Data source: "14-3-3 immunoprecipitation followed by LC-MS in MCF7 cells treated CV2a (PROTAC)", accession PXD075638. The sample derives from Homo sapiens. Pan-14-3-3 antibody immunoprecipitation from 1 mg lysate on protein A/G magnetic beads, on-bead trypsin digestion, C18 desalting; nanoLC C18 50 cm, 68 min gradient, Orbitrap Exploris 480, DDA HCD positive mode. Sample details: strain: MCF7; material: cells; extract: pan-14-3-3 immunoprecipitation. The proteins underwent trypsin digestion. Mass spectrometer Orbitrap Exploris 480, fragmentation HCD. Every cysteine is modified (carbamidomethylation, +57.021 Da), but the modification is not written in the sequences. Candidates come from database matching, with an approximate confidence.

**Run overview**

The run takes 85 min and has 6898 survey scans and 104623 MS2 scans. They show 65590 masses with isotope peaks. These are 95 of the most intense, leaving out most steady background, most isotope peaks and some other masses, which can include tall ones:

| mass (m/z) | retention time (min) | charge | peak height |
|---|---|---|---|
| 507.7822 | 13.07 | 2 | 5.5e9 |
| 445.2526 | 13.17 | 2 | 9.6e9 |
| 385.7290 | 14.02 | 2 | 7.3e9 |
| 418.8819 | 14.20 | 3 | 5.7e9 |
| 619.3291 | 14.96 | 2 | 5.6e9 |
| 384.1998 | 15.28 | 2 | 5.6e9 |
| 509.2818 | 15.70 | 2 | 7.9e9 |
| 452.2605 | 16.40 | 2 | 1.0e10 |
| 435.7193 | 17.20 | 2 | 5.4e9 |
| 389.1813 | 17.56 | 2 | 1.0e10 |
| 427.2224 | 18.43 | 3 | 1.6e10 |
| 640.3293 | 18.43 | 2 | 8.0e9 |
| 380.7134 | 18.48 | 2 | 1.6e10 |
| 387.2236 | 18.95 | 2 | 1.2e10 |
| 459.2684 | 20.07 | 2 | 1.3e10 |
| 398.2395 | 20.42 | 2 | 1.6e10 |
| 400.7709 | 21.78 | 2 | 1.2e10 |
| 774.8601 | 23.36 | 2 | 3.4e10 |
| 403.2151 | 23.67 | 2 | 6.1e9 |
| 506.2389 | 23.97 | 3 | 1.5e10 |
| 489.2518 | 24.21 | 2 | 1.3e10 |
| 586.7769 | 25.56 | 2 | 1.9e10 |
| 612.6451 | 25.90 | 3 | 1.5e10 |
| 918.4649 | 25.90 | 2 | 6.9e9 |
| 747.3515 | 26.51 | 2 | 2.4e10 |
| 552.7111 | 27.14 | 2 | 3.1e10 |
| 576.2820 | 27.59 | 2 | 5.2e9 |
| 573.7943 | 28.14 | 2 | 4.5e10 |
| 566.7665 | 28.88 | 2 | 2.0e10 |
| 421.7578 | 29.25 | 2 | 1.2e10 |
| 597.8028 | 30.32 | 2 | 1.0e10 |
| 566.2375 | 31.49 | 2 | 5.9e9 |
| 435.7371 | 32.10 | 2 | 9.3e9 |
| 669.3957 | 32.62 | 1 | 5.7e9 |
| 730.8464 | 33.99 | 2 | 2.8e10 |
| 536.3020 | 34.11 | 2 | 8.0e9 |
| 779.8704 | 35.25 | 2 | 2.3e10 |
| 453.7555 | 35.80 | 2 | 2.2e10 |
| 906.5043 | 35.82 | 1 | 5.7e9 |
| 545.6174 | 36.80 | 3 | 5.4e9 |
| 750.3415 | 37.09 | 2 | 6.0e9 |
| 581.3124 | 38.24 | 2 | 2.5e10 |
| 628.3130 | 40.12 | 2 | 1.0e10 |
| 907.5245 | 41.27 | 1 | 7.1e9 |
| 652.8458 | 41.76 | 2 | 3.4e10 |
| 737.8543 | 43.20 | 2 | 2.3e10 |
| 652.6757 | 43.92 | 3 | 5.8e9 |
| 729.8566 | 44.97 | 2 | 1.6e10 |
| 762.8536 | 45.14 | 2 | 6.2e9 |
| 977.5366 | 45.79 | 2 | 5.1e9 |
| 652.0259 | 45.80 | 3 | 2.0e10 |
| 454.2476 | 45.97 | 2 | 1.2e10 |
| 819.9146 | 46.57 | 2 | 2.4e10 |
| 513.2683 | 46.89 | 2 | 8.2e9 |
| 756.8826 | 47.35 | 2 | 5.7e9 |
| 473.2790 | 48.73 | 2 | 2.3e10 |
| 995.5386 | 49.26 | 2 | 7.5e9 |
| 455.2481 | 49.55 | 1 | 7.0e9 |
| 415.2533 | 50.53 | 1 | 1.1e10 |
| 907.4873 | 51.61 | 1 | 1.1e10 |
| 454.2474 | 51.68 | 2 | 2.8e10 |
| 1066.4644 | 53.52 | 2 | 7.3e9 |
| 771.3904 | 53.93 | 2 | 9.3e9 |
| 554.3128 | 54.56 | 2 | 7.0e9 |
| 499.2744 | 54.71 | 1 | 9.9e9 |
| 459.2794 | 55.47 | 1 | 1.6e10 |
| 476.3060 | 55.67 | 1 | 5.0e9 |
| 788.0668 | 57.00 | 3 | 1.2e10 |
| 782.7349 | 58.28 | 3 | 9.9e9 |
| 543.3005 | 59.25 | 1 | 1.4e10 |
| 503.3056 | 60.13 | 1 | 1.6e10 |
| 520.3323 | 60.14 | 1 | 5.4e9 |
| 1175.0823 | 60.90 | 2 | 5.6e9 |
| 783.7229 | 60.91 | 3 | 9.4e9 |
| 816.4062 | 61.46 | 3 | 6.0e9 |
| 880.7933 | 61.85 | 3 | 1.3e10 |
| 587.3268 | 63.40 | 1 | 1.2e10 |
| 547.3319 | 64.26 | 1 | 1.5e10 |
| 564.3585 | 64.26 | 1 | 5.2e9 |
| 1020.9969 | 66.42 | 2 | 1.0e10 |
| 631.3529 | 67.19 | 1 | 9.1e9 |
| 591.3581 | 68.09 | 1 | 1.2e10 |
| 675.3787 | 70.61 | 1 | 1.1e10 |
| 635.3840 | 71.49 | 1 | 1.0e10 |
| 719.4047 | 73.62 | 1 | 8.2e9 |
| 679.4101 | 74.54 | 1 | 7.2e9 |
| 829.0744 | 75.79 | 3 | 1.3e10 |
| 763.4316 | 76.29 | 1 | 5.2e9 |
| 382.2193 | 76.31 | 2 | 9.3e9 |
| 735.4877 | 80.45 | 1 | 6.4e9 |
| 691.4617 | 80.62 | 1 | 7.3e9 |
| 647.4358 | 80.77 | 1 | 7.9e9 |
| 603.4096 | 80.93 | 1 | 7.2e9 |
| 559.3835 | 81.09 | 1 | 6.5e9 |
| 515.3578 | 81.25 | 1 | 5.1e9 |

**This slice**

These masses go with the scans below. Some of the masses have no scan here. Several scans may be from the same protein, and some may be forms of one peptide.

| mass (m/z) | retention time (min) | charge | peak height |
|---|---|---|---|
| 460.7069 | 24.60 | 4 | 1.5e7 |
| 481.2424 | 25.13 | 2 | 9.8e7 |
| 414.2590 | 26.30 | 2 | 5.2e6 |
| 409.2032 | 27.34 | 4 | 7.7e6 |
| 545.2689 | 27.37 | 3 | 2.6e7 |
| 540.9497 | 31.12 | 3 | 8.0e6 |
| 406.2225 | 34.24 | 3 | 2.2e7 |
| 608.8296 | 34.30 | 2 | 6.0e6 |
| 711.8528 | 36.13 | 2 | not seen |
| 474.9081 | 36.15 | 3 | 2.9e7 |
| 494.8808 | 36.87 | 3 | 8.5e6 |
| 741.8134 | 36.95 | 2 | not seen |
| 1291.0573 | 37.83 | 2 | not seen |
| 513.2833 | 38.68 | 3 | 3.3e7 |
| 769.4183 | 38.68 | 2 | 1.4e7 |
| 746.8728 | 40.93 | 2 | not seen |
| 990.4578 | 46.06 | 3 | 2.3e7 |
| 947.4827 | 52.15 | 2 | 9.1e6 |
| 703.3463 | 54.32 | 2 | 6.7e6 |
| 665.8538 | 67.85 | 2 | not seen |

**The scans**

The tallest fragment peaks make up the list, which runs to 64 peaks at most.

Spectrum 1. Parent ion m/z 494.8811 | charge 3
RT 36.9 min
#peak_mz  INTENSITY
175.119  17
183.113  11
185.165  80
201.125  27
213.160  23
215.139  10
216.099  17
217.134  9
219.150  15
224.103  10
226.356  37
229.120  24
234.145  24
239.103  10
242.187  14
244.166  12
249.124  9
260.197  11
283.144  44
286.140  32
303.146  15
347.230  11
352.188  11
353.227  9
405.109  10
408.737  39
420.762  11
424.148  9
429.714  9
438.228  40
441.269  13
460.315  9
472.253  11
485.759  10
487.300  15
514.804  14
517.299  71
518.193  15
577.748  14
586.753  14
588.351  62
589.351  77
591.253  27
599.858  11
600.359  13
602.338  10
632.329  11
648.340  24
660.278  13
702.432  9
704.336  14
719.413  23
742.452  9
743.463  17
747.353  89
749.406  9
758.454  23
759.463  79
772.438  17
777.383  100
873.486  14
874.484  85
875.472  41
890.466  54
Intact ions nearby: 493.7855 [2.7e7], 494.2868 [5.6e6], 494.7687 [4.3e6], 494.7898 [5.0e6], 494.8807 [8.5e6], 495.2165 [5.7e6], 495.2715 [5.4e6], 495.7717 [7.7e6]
First choice: YFESDHLGSGSHF [0.90]
Protein: Uveal autoantigen with coiled-coil domains and ankyrin repeats (UACA, Q9BZF9)
Marked peaks: 303.15 y2 | 224.10 y4++ | 591.25 y6 | 704.34 y7 | 586.75 y11++ | 577.75 y11-H2O++ | 283.14 a2

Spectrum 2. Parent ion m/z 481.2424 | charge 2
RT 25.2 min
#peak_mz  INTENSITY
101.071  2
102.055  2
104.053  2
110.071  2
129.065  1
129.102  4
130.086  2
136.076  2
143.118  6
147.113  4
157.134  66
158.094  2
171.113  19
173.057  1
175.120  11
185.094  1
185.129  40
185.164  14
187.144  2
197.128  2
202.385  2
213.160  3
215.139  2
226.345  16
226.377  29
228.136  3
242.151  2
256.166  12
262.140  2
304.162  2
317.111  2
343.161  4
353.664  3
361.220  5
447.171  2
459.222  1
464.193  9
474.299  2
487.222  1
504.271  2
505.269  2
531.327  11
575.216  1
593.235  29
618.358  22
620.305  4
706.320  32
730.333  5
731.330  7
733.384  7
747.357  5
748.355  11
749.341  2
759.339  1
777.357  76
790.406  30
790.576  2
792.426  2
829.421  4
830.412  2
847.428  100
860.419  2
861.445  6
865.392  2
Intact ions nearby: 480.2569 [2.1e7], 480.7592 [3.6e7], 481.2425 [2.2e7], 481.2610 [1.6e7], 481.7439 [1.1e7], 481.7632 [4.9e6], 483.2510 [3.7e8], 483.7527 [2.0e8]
First choice: ALALECER [0.99]
Protein: Uveal autoantigen with coiled-coil domains and ankyrin repeats (UACA, Q9BZF9)
Marked peaks: 175.12 y1 | 304.16 y2 | 464.19 y3 | 593.24 y4 | 706.32 y5 | 353.66 y5++ | 777.36 y6 | 185.13 b2 | 256.17 b3 | 158.09 y1-NH3 | 447.17 y3-NH3 | 759.34 y6-H2O | 157.13 a2 | 102.06 imm. E

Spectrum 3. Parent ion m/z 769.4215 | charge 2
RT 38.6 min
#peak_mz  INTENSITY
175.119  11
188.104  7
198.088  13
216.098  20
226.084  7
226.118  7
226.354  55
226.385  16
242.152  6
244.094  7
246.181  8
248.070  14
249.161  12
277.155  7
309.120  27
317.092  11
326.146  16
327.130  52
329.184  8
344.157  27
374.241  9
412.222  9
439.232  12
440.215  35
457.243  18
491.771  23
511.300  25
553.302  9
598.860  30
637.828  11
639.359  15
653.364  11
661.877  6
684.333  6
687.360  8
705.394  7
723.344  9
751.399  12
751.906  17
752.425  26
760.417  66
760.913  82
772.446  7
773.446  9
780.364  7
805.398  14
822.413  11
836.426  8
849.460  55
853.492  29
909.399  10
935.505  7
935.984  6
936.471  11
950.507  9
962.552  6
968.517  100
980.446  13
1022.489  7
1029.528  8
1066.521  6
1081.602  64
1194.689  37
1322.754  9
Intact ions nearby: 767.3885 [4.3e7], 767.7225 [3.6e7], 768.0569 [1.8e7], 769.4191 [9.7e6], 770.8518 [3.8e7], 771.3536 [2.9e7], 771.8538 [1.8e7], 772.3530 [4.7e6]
First choice: QSQLIDTLQHQVK [0.99]
Protein: Uveal autoantigen with coiled-coil domains and ankyrin repeats (UACA, Q9BZF9)
Marked peaks: 246.18 y2 | 374.24 y3 | 511.30 y4 | 639.36 y5 | 853.49 y7 | 968.52 y8 | 1081.60 y9 | 1194.69 y10 | 1322.75 y11 | 661.88 y11++ | 705.39 y12++ | 216.10 b2 | 344.16 b3 | 457.24 b4 | 950.51 y8-H2O | 653.36 y11-NH3++ | 198.09 b2-H2O | 326.15 b3-H2O | 327.13 b3-NH3 | 439.23 b4-H2O | 440.22 b4-NH3 | 553.30 b5-NH3 | 637.83 b11-H2O++ | 687.36 b12-H2O++ | 188.10 a2 | 760.42 parent-H2O++ | 760.91 parent-NH3++ | 242.15 int. QL | 329.18 int. SQL

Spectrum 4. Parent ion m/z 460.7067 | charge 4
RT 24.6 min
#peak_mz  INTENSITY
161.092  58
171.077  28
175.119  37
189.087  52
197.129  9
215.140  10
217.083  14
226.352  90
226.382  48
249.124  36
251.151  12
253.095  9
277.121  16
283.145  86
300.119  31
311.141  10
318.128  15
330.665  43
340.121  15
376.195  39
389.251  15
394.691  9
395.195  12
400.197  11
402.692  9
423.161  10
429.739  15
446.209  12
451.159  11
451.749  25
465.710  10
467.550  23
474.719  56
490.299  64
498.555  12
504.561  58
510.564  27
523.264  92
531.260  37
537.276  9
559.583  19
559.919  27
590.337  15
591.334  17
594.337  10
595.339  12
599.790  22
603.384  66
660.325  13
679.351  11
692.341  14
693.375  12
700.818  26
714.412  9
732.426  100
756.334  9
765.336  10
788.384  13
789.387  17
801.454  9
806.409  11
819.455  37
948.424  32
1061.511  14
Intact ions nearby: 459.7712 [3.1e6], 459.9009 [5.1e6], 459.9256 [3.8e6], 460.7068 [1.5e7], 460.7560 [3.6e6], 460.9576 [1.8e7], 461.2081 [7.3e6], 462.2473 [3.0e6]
Relative to scan 1, the neutral mass is about 357.18 Da heavier. Shifted by that mass, divided by the ion's charge: that scan's y2 to 660.33 (y5 here), y4++ to 402.69 (y7++ here), y6 to 948.42 (y9 here), y7 to 1061.51 (y10 here), y11++ to 765.34 (y14++ here).
First choice: YFESDHLGSGSHFSNR [0.99]
Protein: Uveal autoantigen with coiled-coil domains and ankyrin repeats (UACA, Q9BZF9)
Marked peaks: 175.12 y1 | 376.20 y3 | 523.26 y4 | 660.33 y5 | 330.67 y5++ | 402.69 y7++ | 446.21 y8++ | 948.42 y9 | 474.72 y9++ | 1061.51 y10 | 531.26 y10++ | 599.79 y11++ | 400.20 y11+++ | 700.82 y13++ | 467.55 y13+++ | 765.34 y14++ | 510.56 y14+++ | 559.58 y15+++ | 311.14 b2 | 465.71 y9-H2O++ | 756.33 y14-H2O++ | 283.15 a2 | 559.92 y15+++ isotope

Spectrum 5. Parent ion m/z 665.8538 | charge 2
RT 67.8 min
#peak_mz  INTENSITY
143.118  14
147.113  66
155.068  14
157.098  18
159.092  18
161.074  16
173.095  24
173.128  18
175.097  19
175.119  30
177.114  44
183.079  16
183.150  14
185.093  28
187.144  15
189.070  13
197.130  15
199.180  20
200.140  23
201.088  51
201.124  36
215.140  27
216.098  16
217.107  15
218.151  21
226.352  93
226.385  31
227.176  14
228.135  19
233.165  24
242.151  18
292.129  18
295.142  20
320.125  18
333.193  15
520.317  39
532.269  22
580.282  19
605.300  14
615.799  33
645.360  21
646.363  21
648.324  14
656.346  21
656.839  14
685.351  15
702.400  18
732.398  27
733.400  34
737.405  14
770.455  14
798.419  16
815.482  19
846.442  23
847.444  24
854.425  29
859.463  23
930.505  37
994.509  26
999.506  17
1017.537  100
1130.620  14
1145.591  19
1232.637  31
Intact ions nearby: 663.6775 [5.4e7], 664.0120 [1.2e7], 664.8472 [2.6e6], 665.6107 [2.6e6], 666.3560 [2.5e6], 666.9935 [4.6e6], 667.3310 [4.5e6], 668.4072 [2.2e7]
First choice: EAISDLQQLWK [0.99]
Protein: Signal recognition particle subunit SRP72 (SRP72, O76094)
Marked peaks: 147.11 y1 | 333.19 y2 | 702.40 y5 | 815.48 y6 | 930.51 y7 | 1017.54 y8 | 1130.62 y9 | 201.09 b2 | 183.08 b2-H2O | 173.10 a2 | 159.09 imm. W

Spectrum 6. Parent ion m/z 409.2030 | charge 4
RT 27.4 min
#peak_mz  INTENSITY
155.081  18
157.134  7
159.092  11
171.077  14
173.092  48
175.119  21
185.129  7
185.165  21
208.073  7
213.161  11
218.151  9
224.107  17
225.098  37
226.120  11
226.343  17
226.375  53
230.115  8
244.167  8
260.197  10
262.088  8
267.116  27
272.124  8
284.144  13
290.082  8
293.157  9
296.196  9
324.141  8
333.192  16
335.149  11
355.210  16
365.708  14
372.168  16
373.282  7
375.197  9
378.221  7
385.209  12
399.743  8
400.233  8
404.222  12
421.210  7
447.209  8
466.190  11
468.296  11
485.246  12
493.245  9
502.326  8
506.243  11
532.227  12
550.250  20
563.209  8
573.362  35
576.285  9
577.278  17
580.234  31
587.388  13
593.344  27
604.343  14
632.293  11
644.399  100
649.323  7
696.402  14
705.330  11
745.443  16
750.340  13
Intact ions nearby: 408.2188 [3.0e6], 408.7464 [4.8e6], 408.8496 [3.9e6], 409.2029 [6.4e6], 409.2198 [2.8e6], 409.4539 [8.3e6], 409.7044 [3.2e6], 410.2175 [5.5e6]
First choice: KYEEVCEEVLHAK [0.90]
Protein: Uveal autoantigen with coiled-coil domains and ankyrin repeats (UACA, Q9BZF9)
Marked peaks: 218.15 y2 | 355.21 y3 | 468.30 y4 | 696.40 y6 | 493.25 y8++ | 421.21 b3 | 550.25 b4 | 649.32 b5 | 404.22 y7-H2O++ | 267.12 b4-NH3++ | 632.29 b5-NH3

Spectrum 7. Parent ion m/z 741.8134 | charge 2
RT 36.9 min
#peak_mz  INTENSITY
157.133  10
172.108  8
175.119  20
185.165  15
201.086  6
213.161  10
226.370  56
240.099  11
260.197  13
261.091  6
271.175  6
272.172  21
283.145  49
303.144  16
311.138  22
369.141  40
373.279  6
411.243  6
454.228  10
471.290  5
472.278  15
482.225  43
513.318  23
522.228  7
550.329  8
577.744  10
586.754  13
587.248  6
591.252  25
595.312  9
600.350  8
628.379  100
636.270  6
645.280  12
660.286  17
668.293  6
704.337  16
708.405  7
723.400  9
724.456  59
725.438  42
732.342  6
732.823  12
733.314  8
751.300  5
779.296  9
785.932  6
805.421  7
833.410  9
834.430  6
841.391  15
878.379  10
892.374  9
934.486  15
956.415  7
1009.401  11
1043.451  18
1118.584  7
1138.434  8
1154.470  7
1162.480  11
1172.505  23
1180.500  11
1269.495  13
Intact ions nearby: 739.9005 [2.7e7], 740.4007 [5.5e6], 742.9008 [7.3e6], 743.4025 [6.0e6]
Same neutral mass as scan 1, in a different charge state and at about the same time. Recurring here: scan 1's y2, y6, y7 and y11++.
First choice: YFESDHLGSGSHF [0.90]
Protein: Uveal autoantigen with coiled-coil domains and ankyrin repeats (UACA, Q9BZF9)
Marked peaks: 303.14 y2 | 591.25 y6 | 704.34 y7 | 841.39 y8 | 956.42 y9 | 1043.45 y10 | 522.23 y10++ | 1172.51 y11 | 586.75 y11++ | 660.29 y12++ | 311.14 b2 | 779.30 b6 | 892.37 b7 | 1180.50 b11 | 1154.47 y11-H2O | 577.74 y11-H2O++ | 1162.48 b11-H2O | 283.15 a2 | 751.30 a6 | 732.82 parent-H2O++ | 733.31 parent-NH3++

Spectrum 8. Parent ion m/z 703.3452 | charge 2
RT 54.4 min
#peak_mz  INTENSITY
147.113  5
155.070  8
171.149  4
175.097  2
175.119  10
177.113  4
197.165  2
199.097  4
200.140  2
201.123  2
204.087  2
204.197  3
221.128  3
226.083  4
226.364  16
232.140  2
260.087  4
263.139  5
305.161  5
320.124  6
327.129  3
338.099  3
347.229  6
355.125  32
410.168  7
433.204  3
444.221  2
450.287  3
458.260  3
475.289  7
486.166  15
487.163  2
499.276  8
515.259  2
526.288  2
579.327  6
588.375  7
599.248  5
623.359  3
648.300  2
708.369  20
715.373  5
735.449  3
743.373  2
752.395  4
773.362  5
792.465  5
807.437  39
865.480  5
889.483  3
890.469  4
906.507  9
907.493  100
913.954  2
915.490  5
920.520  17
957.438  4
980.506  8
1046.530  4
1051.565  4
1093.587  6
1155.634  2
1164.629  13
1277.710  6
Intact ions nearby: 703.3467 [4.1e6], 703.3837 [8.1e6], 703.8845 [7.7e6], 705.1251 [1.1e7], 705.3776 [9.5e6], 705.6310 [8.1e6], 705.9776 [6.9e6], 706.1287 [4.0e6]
First choice: (pyro)-QNEMIVEEFKR [0.99]
Protein: Uveal autoantigen with coiled-coil domains and ankyrin repeats (UACA, Q9BZF9)
Marked peaks: 175.12 y1 | 450.29 y3 | 579.33 y4 | 708.37 y5 | 807.44 y6 | 920.52 y7 | 1051.57 y8 | 526.29 y8++ | 226.08 b2 | 355.13 b3 | 486.17 b4 | 599.25 b5 | 338.10 b3-NH3 | 327.13 a3

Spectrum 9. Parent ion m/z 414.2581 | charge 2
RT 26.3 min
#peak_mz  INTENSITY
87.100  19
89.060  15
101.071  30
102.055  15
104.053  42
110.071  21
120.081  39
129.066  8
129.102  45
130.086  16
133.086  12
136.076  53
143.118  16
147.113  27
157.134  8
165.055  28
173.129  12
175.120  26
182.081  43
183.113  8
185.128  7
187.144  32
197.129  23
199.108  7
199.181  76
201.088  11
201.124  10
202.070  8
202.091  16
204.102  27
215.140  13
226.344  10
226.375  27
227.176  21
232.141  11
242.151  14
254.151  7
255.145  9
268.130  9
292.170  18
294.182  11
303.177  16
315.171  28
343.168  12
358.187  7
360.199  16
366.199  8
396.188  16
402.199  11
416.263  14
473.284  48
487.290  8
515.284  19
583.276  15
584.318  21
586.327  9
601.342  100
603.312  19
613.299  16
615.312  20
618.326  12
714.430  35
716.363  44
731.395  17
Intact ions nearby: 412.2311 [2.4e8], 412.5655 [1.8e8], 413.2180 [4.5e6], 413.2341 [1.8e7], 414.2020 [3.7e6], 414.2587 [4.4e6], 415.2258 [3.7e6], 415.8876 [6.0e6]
First choice: ILQLQGR [0.99]
Protein: Signal recognition particle subunit SRP72 (SRP72, O76094)
Marked peaks: 175.12 y1 | 232.14 y2 | 360.20 y3 | 473.28 y4 | 601.34 y5 | 714.43 y6 | 227.18 b2 | 584.32 y5-NH3 | 199.18 a2 | 101.07 imm. Q

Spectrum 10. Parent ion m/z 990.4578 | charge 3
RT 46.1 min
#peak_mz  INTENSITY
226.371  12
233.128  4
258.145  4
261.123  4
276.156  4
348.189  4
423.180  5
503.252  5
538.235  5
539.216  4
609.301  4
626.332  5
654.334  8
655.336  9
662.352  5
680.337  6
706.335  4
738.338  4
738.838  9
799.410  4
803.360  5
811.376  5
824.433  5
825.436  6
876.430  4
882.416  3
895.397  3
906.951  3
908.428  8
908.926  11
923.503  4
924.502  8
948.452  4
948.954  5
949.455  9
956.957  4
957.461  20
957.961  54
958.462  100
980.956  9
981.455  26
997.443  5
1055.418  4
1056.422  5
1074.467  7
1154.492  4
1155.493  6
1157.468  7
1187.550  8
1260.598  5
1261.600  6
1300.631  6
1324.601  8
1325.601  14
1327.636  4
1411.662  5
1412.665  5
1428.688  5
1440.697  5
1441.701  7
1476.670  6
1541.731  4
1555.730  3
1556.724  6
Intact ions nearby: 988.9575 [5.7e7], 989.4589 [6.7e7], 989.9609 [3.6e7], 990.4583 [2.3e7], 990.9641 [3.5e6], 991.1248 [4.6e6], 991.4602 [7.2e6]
First choice: not identified

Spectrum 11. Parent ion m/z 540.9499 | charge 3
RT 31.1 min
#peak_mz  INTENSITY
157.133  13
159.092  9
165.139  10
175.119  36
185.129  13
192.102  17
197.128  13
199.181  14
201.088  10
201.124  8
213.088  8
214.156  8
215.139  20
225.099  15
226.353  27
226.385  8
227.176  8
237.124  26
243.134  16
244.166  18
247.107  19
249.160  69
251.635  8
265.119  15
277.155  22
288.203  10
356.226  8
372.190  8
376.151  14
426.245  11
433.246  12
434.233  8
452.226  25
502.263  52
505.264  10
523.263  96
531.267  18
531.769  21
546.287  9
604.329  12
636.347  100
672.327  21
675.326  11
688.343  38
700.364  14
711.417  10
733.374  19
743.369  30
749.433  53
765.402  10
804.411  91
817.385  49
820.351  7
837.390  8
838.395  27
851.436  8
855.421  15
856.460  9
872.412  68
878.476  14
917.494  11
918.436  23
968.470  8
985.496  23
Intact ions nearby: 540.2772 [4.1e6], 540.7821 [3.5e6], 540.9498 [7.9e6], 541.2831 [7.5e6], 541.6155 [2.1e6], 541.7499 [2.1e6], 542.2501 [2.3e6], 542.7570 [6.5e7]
First choice: KVQDSNAEILANYR [0.99]
Protein: Uveal autoantigen with coiled-coil domains and ankyrin repeats (UACA, Q9BZF9)
Marked peaks: 175.12 y1 | 452.23 y3 | 523.26 y4 | 636.35 y5 | 749.43 y6 | 878.48 y7 | 356.23 b3 | 672.33 b6 | 743.37 b7 | 372.19 b7++ | 872.41 b8 | 985.50 b9 | 968.47 b9-NH3
Likely interfering peptide: YTEWPTER (2+), giving 265.12 b2 | 502.26 y4 | 688.34 y5 | 817.39 y6 | 918.44 y7

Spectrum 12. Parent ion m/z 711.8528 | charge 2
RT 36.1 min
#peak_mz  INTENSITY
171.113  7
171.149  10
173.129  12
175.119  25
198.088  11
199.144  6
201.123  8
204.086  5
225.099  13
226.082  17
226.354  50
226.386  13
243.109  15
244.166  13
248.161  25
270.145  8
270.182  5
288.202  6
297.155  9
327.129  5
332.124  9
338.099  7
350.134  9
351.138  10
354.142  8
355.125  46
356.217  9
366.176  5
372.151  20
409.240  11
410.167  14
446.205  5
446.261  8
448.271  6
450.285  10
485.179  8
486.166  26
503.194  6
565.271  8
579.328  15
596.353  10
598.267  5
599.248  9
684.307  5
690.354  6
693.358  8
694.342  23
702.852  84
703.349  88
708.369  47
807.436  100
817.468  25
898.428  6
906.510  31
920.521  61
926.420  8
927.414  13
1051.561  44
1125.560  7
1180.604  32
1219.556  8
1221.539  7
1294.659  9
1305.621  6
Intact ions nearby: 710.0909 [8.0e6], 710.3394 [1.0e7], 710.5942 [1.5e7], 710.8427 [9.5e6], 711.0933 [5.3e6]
Against scan 8, the neutral mass is about 17.02 Da heavier. Shared peaks include that scan's y1, y3, y4, y5, y6, y7 and y8. Moved by the same mass: that scan's b4 to 503.19.
First choice: QNEMIVEEFKR [0.90]
Protein: Uveal autoantigen with coiled-coil domains and ankyrin repeats (UACA, Q9BZF9)
Marked peaks: 175.12 y1 | 450.29 y3 | 579.33 y4 | 708.37 y5 | 807.44 y6 | 920.52 y7 | 1051.56 y8 | 1180.60 y9 | 243.11 b2 | 372.15 b3 | 503.19 b4 | 690.35 y5-H2O | 225.10 b2-H2O | 226.08 b2-NH3 | 354.14 b3-H2O | 355.13 b3-NH3 | 485.18 b4-H2O | 486.17 b4-NH3 | 598.27 b5-H2O | 599.25 b5-NH3 | 702.85 parent-H2O++ | 703.35 parent-NH3++

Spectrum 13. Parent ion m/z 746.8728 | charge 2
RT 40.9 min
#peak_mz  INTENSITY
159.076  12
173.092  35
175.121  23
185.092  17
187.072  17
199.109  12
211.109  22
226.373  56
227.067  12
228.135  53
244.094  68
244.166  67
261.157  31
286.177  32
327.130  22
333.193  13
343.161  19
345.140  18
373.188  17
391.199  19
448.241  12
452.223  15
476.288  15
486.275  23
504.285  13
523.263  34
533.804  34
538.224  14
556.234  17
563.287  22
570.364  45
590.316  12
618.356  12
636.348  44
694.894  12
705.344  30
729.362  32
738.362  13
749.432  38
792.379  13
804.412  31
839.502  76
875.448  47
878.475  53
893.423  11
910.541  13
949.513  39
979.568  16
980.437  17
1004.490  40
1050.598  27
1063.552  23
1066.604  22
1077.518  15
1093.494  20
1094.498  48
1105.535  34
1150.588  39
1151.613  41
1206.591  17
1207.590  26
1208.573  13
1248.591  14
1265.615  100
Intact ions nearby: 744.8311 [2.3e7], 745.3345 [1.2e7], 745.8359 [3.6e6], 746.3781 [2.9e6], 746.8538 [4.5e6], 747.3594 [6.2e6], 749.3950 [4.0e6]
Against scan 11, this peptide measures about 128.10 Da lighter. The peaks in common include that scan's y1, y3, y4, y5, y6 and y7. Moved by the same mass: scan 11's b3 to 228.14 (b2 here).
First choice: VQDSNAEILANYR [0.99]
Protein: Uveal autoantigen with coiled-coil domains and ankyrin repeats (UACA, Q9BZF9)
Marked peaks: 175.12 y1 | 452.22 y3 | 523.26 y4 | 636.35 y5 | 749.43 y6 | 878.48 y7 | 949.51 y8 | 1063.55 y9 | 1150.59 y10 | 1265.62 y11 | 228.14 b2 | 343.16 b3 | 1248.59 y11-NH3 | 211.11 b2-NH3 | 738.36 parent-NH3++

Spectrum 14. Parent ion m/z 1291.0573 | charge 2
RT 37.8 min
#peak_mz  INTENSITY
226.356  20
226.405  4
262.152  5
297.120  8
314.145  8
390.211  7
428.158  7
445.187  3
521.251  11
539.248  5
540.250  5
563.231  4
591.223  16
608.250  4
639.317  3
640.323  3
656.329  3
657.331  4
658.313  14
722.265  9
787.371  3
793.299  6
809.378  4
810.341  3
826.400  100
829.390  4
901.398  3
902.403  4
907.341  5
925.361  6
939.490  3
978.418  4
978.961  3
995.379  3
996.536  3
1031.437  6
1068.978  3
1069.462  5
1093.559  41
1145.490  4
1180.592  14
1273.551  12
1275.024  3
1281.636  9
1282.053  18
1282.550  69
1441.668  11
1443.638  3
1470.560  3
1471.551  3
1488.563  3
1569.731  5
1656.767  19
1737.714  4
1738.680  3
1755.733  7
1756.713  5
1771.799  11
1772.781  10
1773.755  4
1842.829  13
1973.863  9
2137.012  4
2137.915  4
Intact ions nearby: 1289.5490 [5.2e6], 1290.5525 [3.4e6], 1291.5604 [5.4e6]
First choice: QGQMYMADSQCTSPGIPAHMQSR [0.99]
Protein: Uveal autoantigen with coiled-coil domains and ankyrin repeats (UACA, Q9BZF9)
Marked peaks: 262.15 y2 | 390.21 y3 | 521.25 y4 | 658.31 y5 | 826.40 y7 | 939.49 y8 | 1093.56 y10 | 1180.59 y11 | 1281.64 y12 | 1441.67 y13 | 1569.73 y14 | 1656.77 y15 | 1771.80 y16 | 1842.83 y17 | 1973.86 y18 | 1068.98 y19++ | 314.15 b3 | 445.19 b4 | 608.25 b5 | 810.34 b7 | 925.36 b8 | 1488.56 b13 | 1755.73 b16 | 809.38 y7-NH3 | 978.42 y18-H2O++ | 297.12 b3-NH3 | 428.16 b4-NH3 | 591.22 b5-NH3 | 722.27 b6-NH3 | 793.30 b7-NH3 | 907.34 b8-H2O | 995.38 b9-NH3 | 1470.56 b13-H2O | 1471.55 b13-NH3 | 1737.71 b16-H2O | 1738.68 b16-NH3 | 1282.05 parent-H2O++ | 1282.55 parent-NH3++

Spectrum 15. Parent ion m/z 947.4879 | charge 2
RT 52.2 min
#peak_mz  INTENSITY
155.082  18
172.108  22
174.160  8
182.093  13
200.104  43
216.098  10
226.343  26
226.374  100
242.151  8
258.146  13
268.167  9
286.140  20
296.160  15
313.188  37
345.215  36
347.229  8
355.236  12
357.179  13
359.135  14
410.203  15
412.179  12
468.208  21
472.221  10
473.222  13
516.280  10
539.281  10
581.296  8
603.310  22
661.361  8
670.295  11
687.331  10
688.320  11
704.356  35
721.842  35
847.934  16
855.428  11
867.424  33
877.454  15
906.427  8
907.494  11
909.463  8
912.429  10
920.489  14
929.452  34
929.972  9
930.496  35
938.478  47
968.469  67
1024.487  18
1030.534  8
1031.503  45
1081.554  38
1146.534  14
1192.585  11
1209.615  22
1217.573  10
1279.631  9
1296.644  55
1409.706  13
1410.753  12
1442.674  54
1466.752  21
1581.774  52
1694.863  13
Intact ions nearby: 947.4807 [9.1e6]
First choice: QALN(deam)GLSQLTYTSGNPTK [0.90]
Protein: Uveal autoantigen with coiled-coil domains and ankyrin repeats (UACA, Q9BZF9)
Marked peaks: 345.22 y3 | 516.28 y5 | 603.31 y6 | 704.36 y7 | 867.42 y8 | 968.47 y9 | 1081.55 y10 | 1209.62 y11 | 1296.64 y12 | 1466.75 y14 | 1581.77 y15 | 1694.86 y16 | 847.93 y16++ | 200.10 b2 | 313.19 b3 | 687.33 y7-NH3 | 1192.59 y11-NH3 | 1279.63 y12-NH3 | 182.09 b2-H2O | 296.16 b3-NH3 | 410.20 b4-H2O | 468.21 b5-NH3 | 581.30 b6-NH3 | 909.46 b9-NH3 | 172.11 a2 | 938.48 parent-H2O++ | 216.10 int. SQ | 242.15 int. QL | 258.15 int. GLS | 286.14 int. LN(deam)G | 357.18 int. ALN(deam)G

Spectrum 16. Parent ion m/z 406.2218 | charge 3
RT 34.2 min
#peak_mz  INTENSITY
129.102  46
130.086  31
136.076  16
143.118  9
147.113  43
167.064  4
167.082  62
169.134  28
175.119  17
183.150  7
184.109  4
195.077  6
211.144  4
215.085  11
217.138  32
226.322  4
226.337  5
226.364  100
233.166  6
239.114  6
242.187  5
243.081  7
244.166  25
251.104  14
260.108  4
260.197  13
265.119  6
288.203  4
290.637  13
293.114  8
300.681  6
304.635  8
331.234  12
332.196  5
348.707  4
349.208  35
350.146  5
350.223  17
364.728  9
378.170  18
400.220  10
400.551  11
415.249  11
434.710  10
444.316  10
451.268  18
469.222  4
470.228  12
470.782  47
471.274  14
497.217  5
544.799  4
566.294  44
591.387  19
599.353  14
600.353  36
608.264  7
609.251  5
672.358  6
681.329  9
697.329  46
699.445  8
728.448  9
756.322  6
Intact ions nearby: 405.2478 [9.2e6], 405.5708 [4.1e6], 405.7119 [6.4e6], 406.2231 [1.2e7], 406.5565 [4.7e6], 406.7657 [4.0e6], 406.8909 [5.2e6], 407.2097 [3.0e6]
First choice: QMQTHFLALK [0.99]
Protein: Uveal autoantigen with coiled-coil domains and ankyrin repeats (UACA, Q9BZF9)
Marked peaks: 147.11 y1 | 260.20 y2 | 331.23 y3 | 444.32 y4 | 591.39 y5 | 728.45 y6 | 364.73 y6++ | 415.25 y7++ | 544.80 y9++ | 260.11 b2 | 129.10 y1-H2O | 130.09 y1-NH3 | 242.19 y2-H2O | 243.08 b2-NH3 | 608.26 b5-H2O | 609.25 b5-NH3 | 304.64 b5-H2O++ | 756.32 b6-NH3 | 378.17 b6-H2O++ | 434.71 b7-H2O++ | 470.23 b8-H2O++ | 400.22 parent-H2O+++ | 400.55 parent-NH3+++ | 332.20 int. FLA

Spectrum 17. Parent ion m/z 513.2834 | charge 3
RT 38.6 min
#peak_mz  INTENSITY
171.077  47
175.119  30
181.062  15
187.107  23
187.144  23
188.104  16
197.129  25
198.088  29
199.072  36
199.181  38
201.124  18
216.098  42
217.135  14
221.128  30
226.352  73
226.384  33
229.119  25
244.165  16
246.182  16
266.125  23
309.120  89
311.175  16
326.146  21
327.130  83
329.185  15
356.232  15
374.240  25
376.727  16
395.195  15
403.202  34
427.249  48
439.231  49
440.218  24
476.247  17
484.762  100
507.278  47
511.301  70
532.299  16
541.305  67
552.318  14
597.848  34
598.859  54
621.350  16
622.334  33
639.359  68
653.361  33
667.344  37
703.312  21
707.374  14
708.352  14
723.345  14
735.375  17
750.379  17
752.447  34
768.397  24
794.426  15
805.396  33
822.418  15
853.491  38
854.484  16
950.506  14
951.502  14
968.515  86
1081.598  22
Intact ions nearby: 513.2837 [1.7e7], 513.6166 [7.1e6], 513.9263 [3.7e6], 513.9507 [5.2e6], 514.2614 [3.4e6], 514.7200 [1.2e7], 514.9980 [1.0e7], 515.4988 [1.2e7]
The same neutral mass as scan 3, in a different charge state and at about the same time. Recurring here: that scan's b2, y2, y3, y4, y5, y7, y8 and y9.
First choice: QSQLIDTLQHQVK [0.99]
Protein: Uveal autoantigen with coiled-coil domains and ankyrin repeats (UACA, Q9BZF9)
Marked peaks: 246.18 y2 | 374.24 y3 | 511.30 y4 | 639.36 y5 | 752.45 y6 | 376.73 y6++ | 853.49 y7 | 427.25 y7++ | 968.52 y8 | 484.76 y8++ | 1081.60 y9 | 541.31 y9++ | 597.85 y10++ | 216.10 b2 | 356.23 y3-H2O | 622.33 y5-NH3 | 950.51 y8-H2O | 476.25 y8-NH3++ | 532.30 y9-H2O++ | 653.36 y11-NH3++ | 198.09 b2-H2O | 199.07 b2-NH3 | 326.15 b3-H2O | 327.13 b3-NH3 | 439.23 b4-H2O | 440.22 b4-NH3 | 552.32 b5-H2O | 667.34 b6-H2O | 768.40 b7-H2O | 188.10 a2 | 507.28 parent-H2O+++ | 201.12 int. ID-CO | 229.12 int. ID | 266.13 int. QH | 311.18 int. SQL-H2O | 329.19 int. SQL | 951.50 y8-H2O isotope

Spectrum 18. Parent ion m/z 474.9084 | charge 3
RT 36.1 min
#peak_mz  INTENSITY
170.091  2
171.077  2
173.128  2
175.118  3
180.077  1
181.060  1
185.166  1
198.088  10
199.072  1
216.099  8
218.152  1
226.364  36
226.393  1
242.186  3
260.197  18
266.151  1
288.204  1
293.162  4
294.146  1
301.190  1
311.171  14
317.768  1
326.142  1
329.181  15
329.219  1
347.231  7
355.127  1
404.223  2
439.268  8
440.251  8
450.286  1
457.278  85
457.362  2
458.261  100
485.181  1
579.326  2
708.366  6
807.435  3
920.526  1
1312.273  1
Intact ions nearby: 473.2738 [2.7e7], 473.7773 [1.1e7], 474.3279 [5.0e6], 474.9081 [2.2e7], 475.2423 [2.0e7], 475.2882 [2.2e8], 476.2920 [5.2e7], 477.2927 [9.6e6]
The same neutral mass as scan 12, at another charge and at about the same time. The peaks in common include scan 12's y1, y3, y4, y5, y6 and y7.
First choice: QNEMIVEEFKR [0.90]
Protein: Uveal autoantigen with coiled-coil domains and ankyrin repeats (UACA, Q9BZF9)
Marked peaks: 175.12 y1 | 450.29 y3 | 579.33 y4 | 708.37 y5 | 807.44 y6 | 404.22 y6++ | 920.53 y7 | 355.13 b3-NH3 | 485.18 b4-H2O

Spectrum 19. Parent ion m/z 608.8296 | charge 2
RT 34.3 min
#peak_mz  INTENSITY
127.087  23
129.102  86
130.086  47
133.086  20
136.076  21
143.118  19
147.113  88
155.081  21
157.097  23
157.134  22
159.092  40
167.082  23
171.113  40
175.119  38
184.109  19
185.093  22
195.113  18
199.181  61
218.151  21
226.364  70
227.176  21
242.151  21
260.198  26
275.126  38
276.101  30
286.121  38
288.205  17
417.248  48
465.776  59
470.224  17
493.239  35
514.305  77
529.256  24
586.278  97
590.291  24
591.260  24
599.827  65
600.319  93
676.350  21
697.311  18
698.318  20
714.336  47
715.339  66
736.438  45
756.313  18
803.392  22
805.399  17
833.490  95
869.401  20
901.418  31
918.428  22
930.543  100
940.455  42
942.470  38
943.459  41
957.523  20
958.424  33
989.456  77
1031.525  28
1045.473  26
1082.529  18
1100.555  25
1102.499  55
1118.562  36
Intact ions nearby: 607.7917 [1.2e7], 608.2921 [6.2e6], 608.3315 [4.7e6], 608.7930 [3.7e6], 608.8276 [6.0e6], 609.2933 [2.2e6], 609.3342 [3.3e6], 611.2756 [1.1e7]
First choice: QMQTHFLALK [0.60] or MGPPPPPGGLPAK picked at isotope +1 [0.15]
Protein: Uveal autoantigen with coiled-coil domains and ankyrin repeats (UACA, Q9BZF9), if the peptide is right
Marked peaks for the first candidate: 147.11 y1 | 260.20 y2 | 129.10 y1-H2O | 130.09 y1-NH3 | 756.31 b6-NH3 | 869.40 b7-NH3 | 470.22 b8-H2O++ | 599.83 parent-H2O++ | 600.32 parent-NH3++

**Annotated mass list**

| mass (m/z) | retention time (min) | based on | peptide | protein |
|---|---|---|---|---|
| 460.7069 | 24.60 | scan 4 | YFESDHLGSGSHFSNR | UACA |
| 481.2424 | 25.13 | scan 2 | ALALECER | UACA |
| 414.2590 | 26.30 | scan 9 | ILQLQGR | SRP72 |
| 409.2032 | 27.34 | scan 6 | KYEEVCEEVLHAK | UACA |
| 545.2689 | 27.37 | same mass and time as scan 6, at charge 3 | KYEEVCEEVLHAK | UACA |
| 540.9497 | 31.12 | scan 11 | KVQDSNAEILANYR | UACA |
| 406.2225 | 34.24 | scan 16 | QMQTHFLALK | UACA |
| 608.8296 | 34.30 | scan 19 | QMQTHFLALK (uncertain) | UACA, if the peptide is right |
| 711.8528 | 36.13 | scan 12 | QNEMIVEEFKR | UACA |
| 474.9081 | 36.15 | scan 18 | QNEMIVEEFKR | UACA |
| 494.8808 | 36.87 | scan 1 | YFESDHLGSGSHF | UACA |
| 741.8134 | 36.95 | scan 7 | YFESDHLGSGSHF | UACA |
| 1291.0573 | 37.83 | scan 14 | QGQMYMADSQCTSPGIPAHMQSR | UACA |
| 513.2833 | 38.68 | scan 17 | QSQLIDTLQHQVK | UACA |
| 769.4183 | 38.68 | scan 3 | QSQLIDTLQHQVK | UACA |
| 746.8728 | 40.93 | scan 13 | VQDSNAEILANYR | UACA |
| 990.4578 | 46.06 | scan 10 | no label | - |
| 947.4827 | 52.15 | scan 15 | QALN(deam)GLSQLTYTSGNPTK | UACA |
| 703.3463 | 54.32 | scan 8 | (pyro)-QNEMIVEEFKR | UACA |
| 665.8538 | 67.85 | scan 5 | EAISDLQQLWK | SRP72 |

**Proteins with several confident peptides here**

- Scans 1, 2, 3, 4, 6, 7, 8, 11, 12, 13, 14, 15, 16, 17 and 18: 11 peptides of Uveal autoantigen with coiled-coil domains and ankyrin repeats (UACA, Q9BZF9). These scans cover residues 375-390, 398-420, 476-483, 515-524, 569-579, 941-954, 1253-1265, 1333-1350 and 1352-1364 of its 1416 residues. Scan 19 may belong here too.
- Scans 5 and 9: 2 peptides of Signal recognition particle subunit SRP72 (SRP72, O76094). These scans cover residues 235-241 and 465-475 of its 671 residues.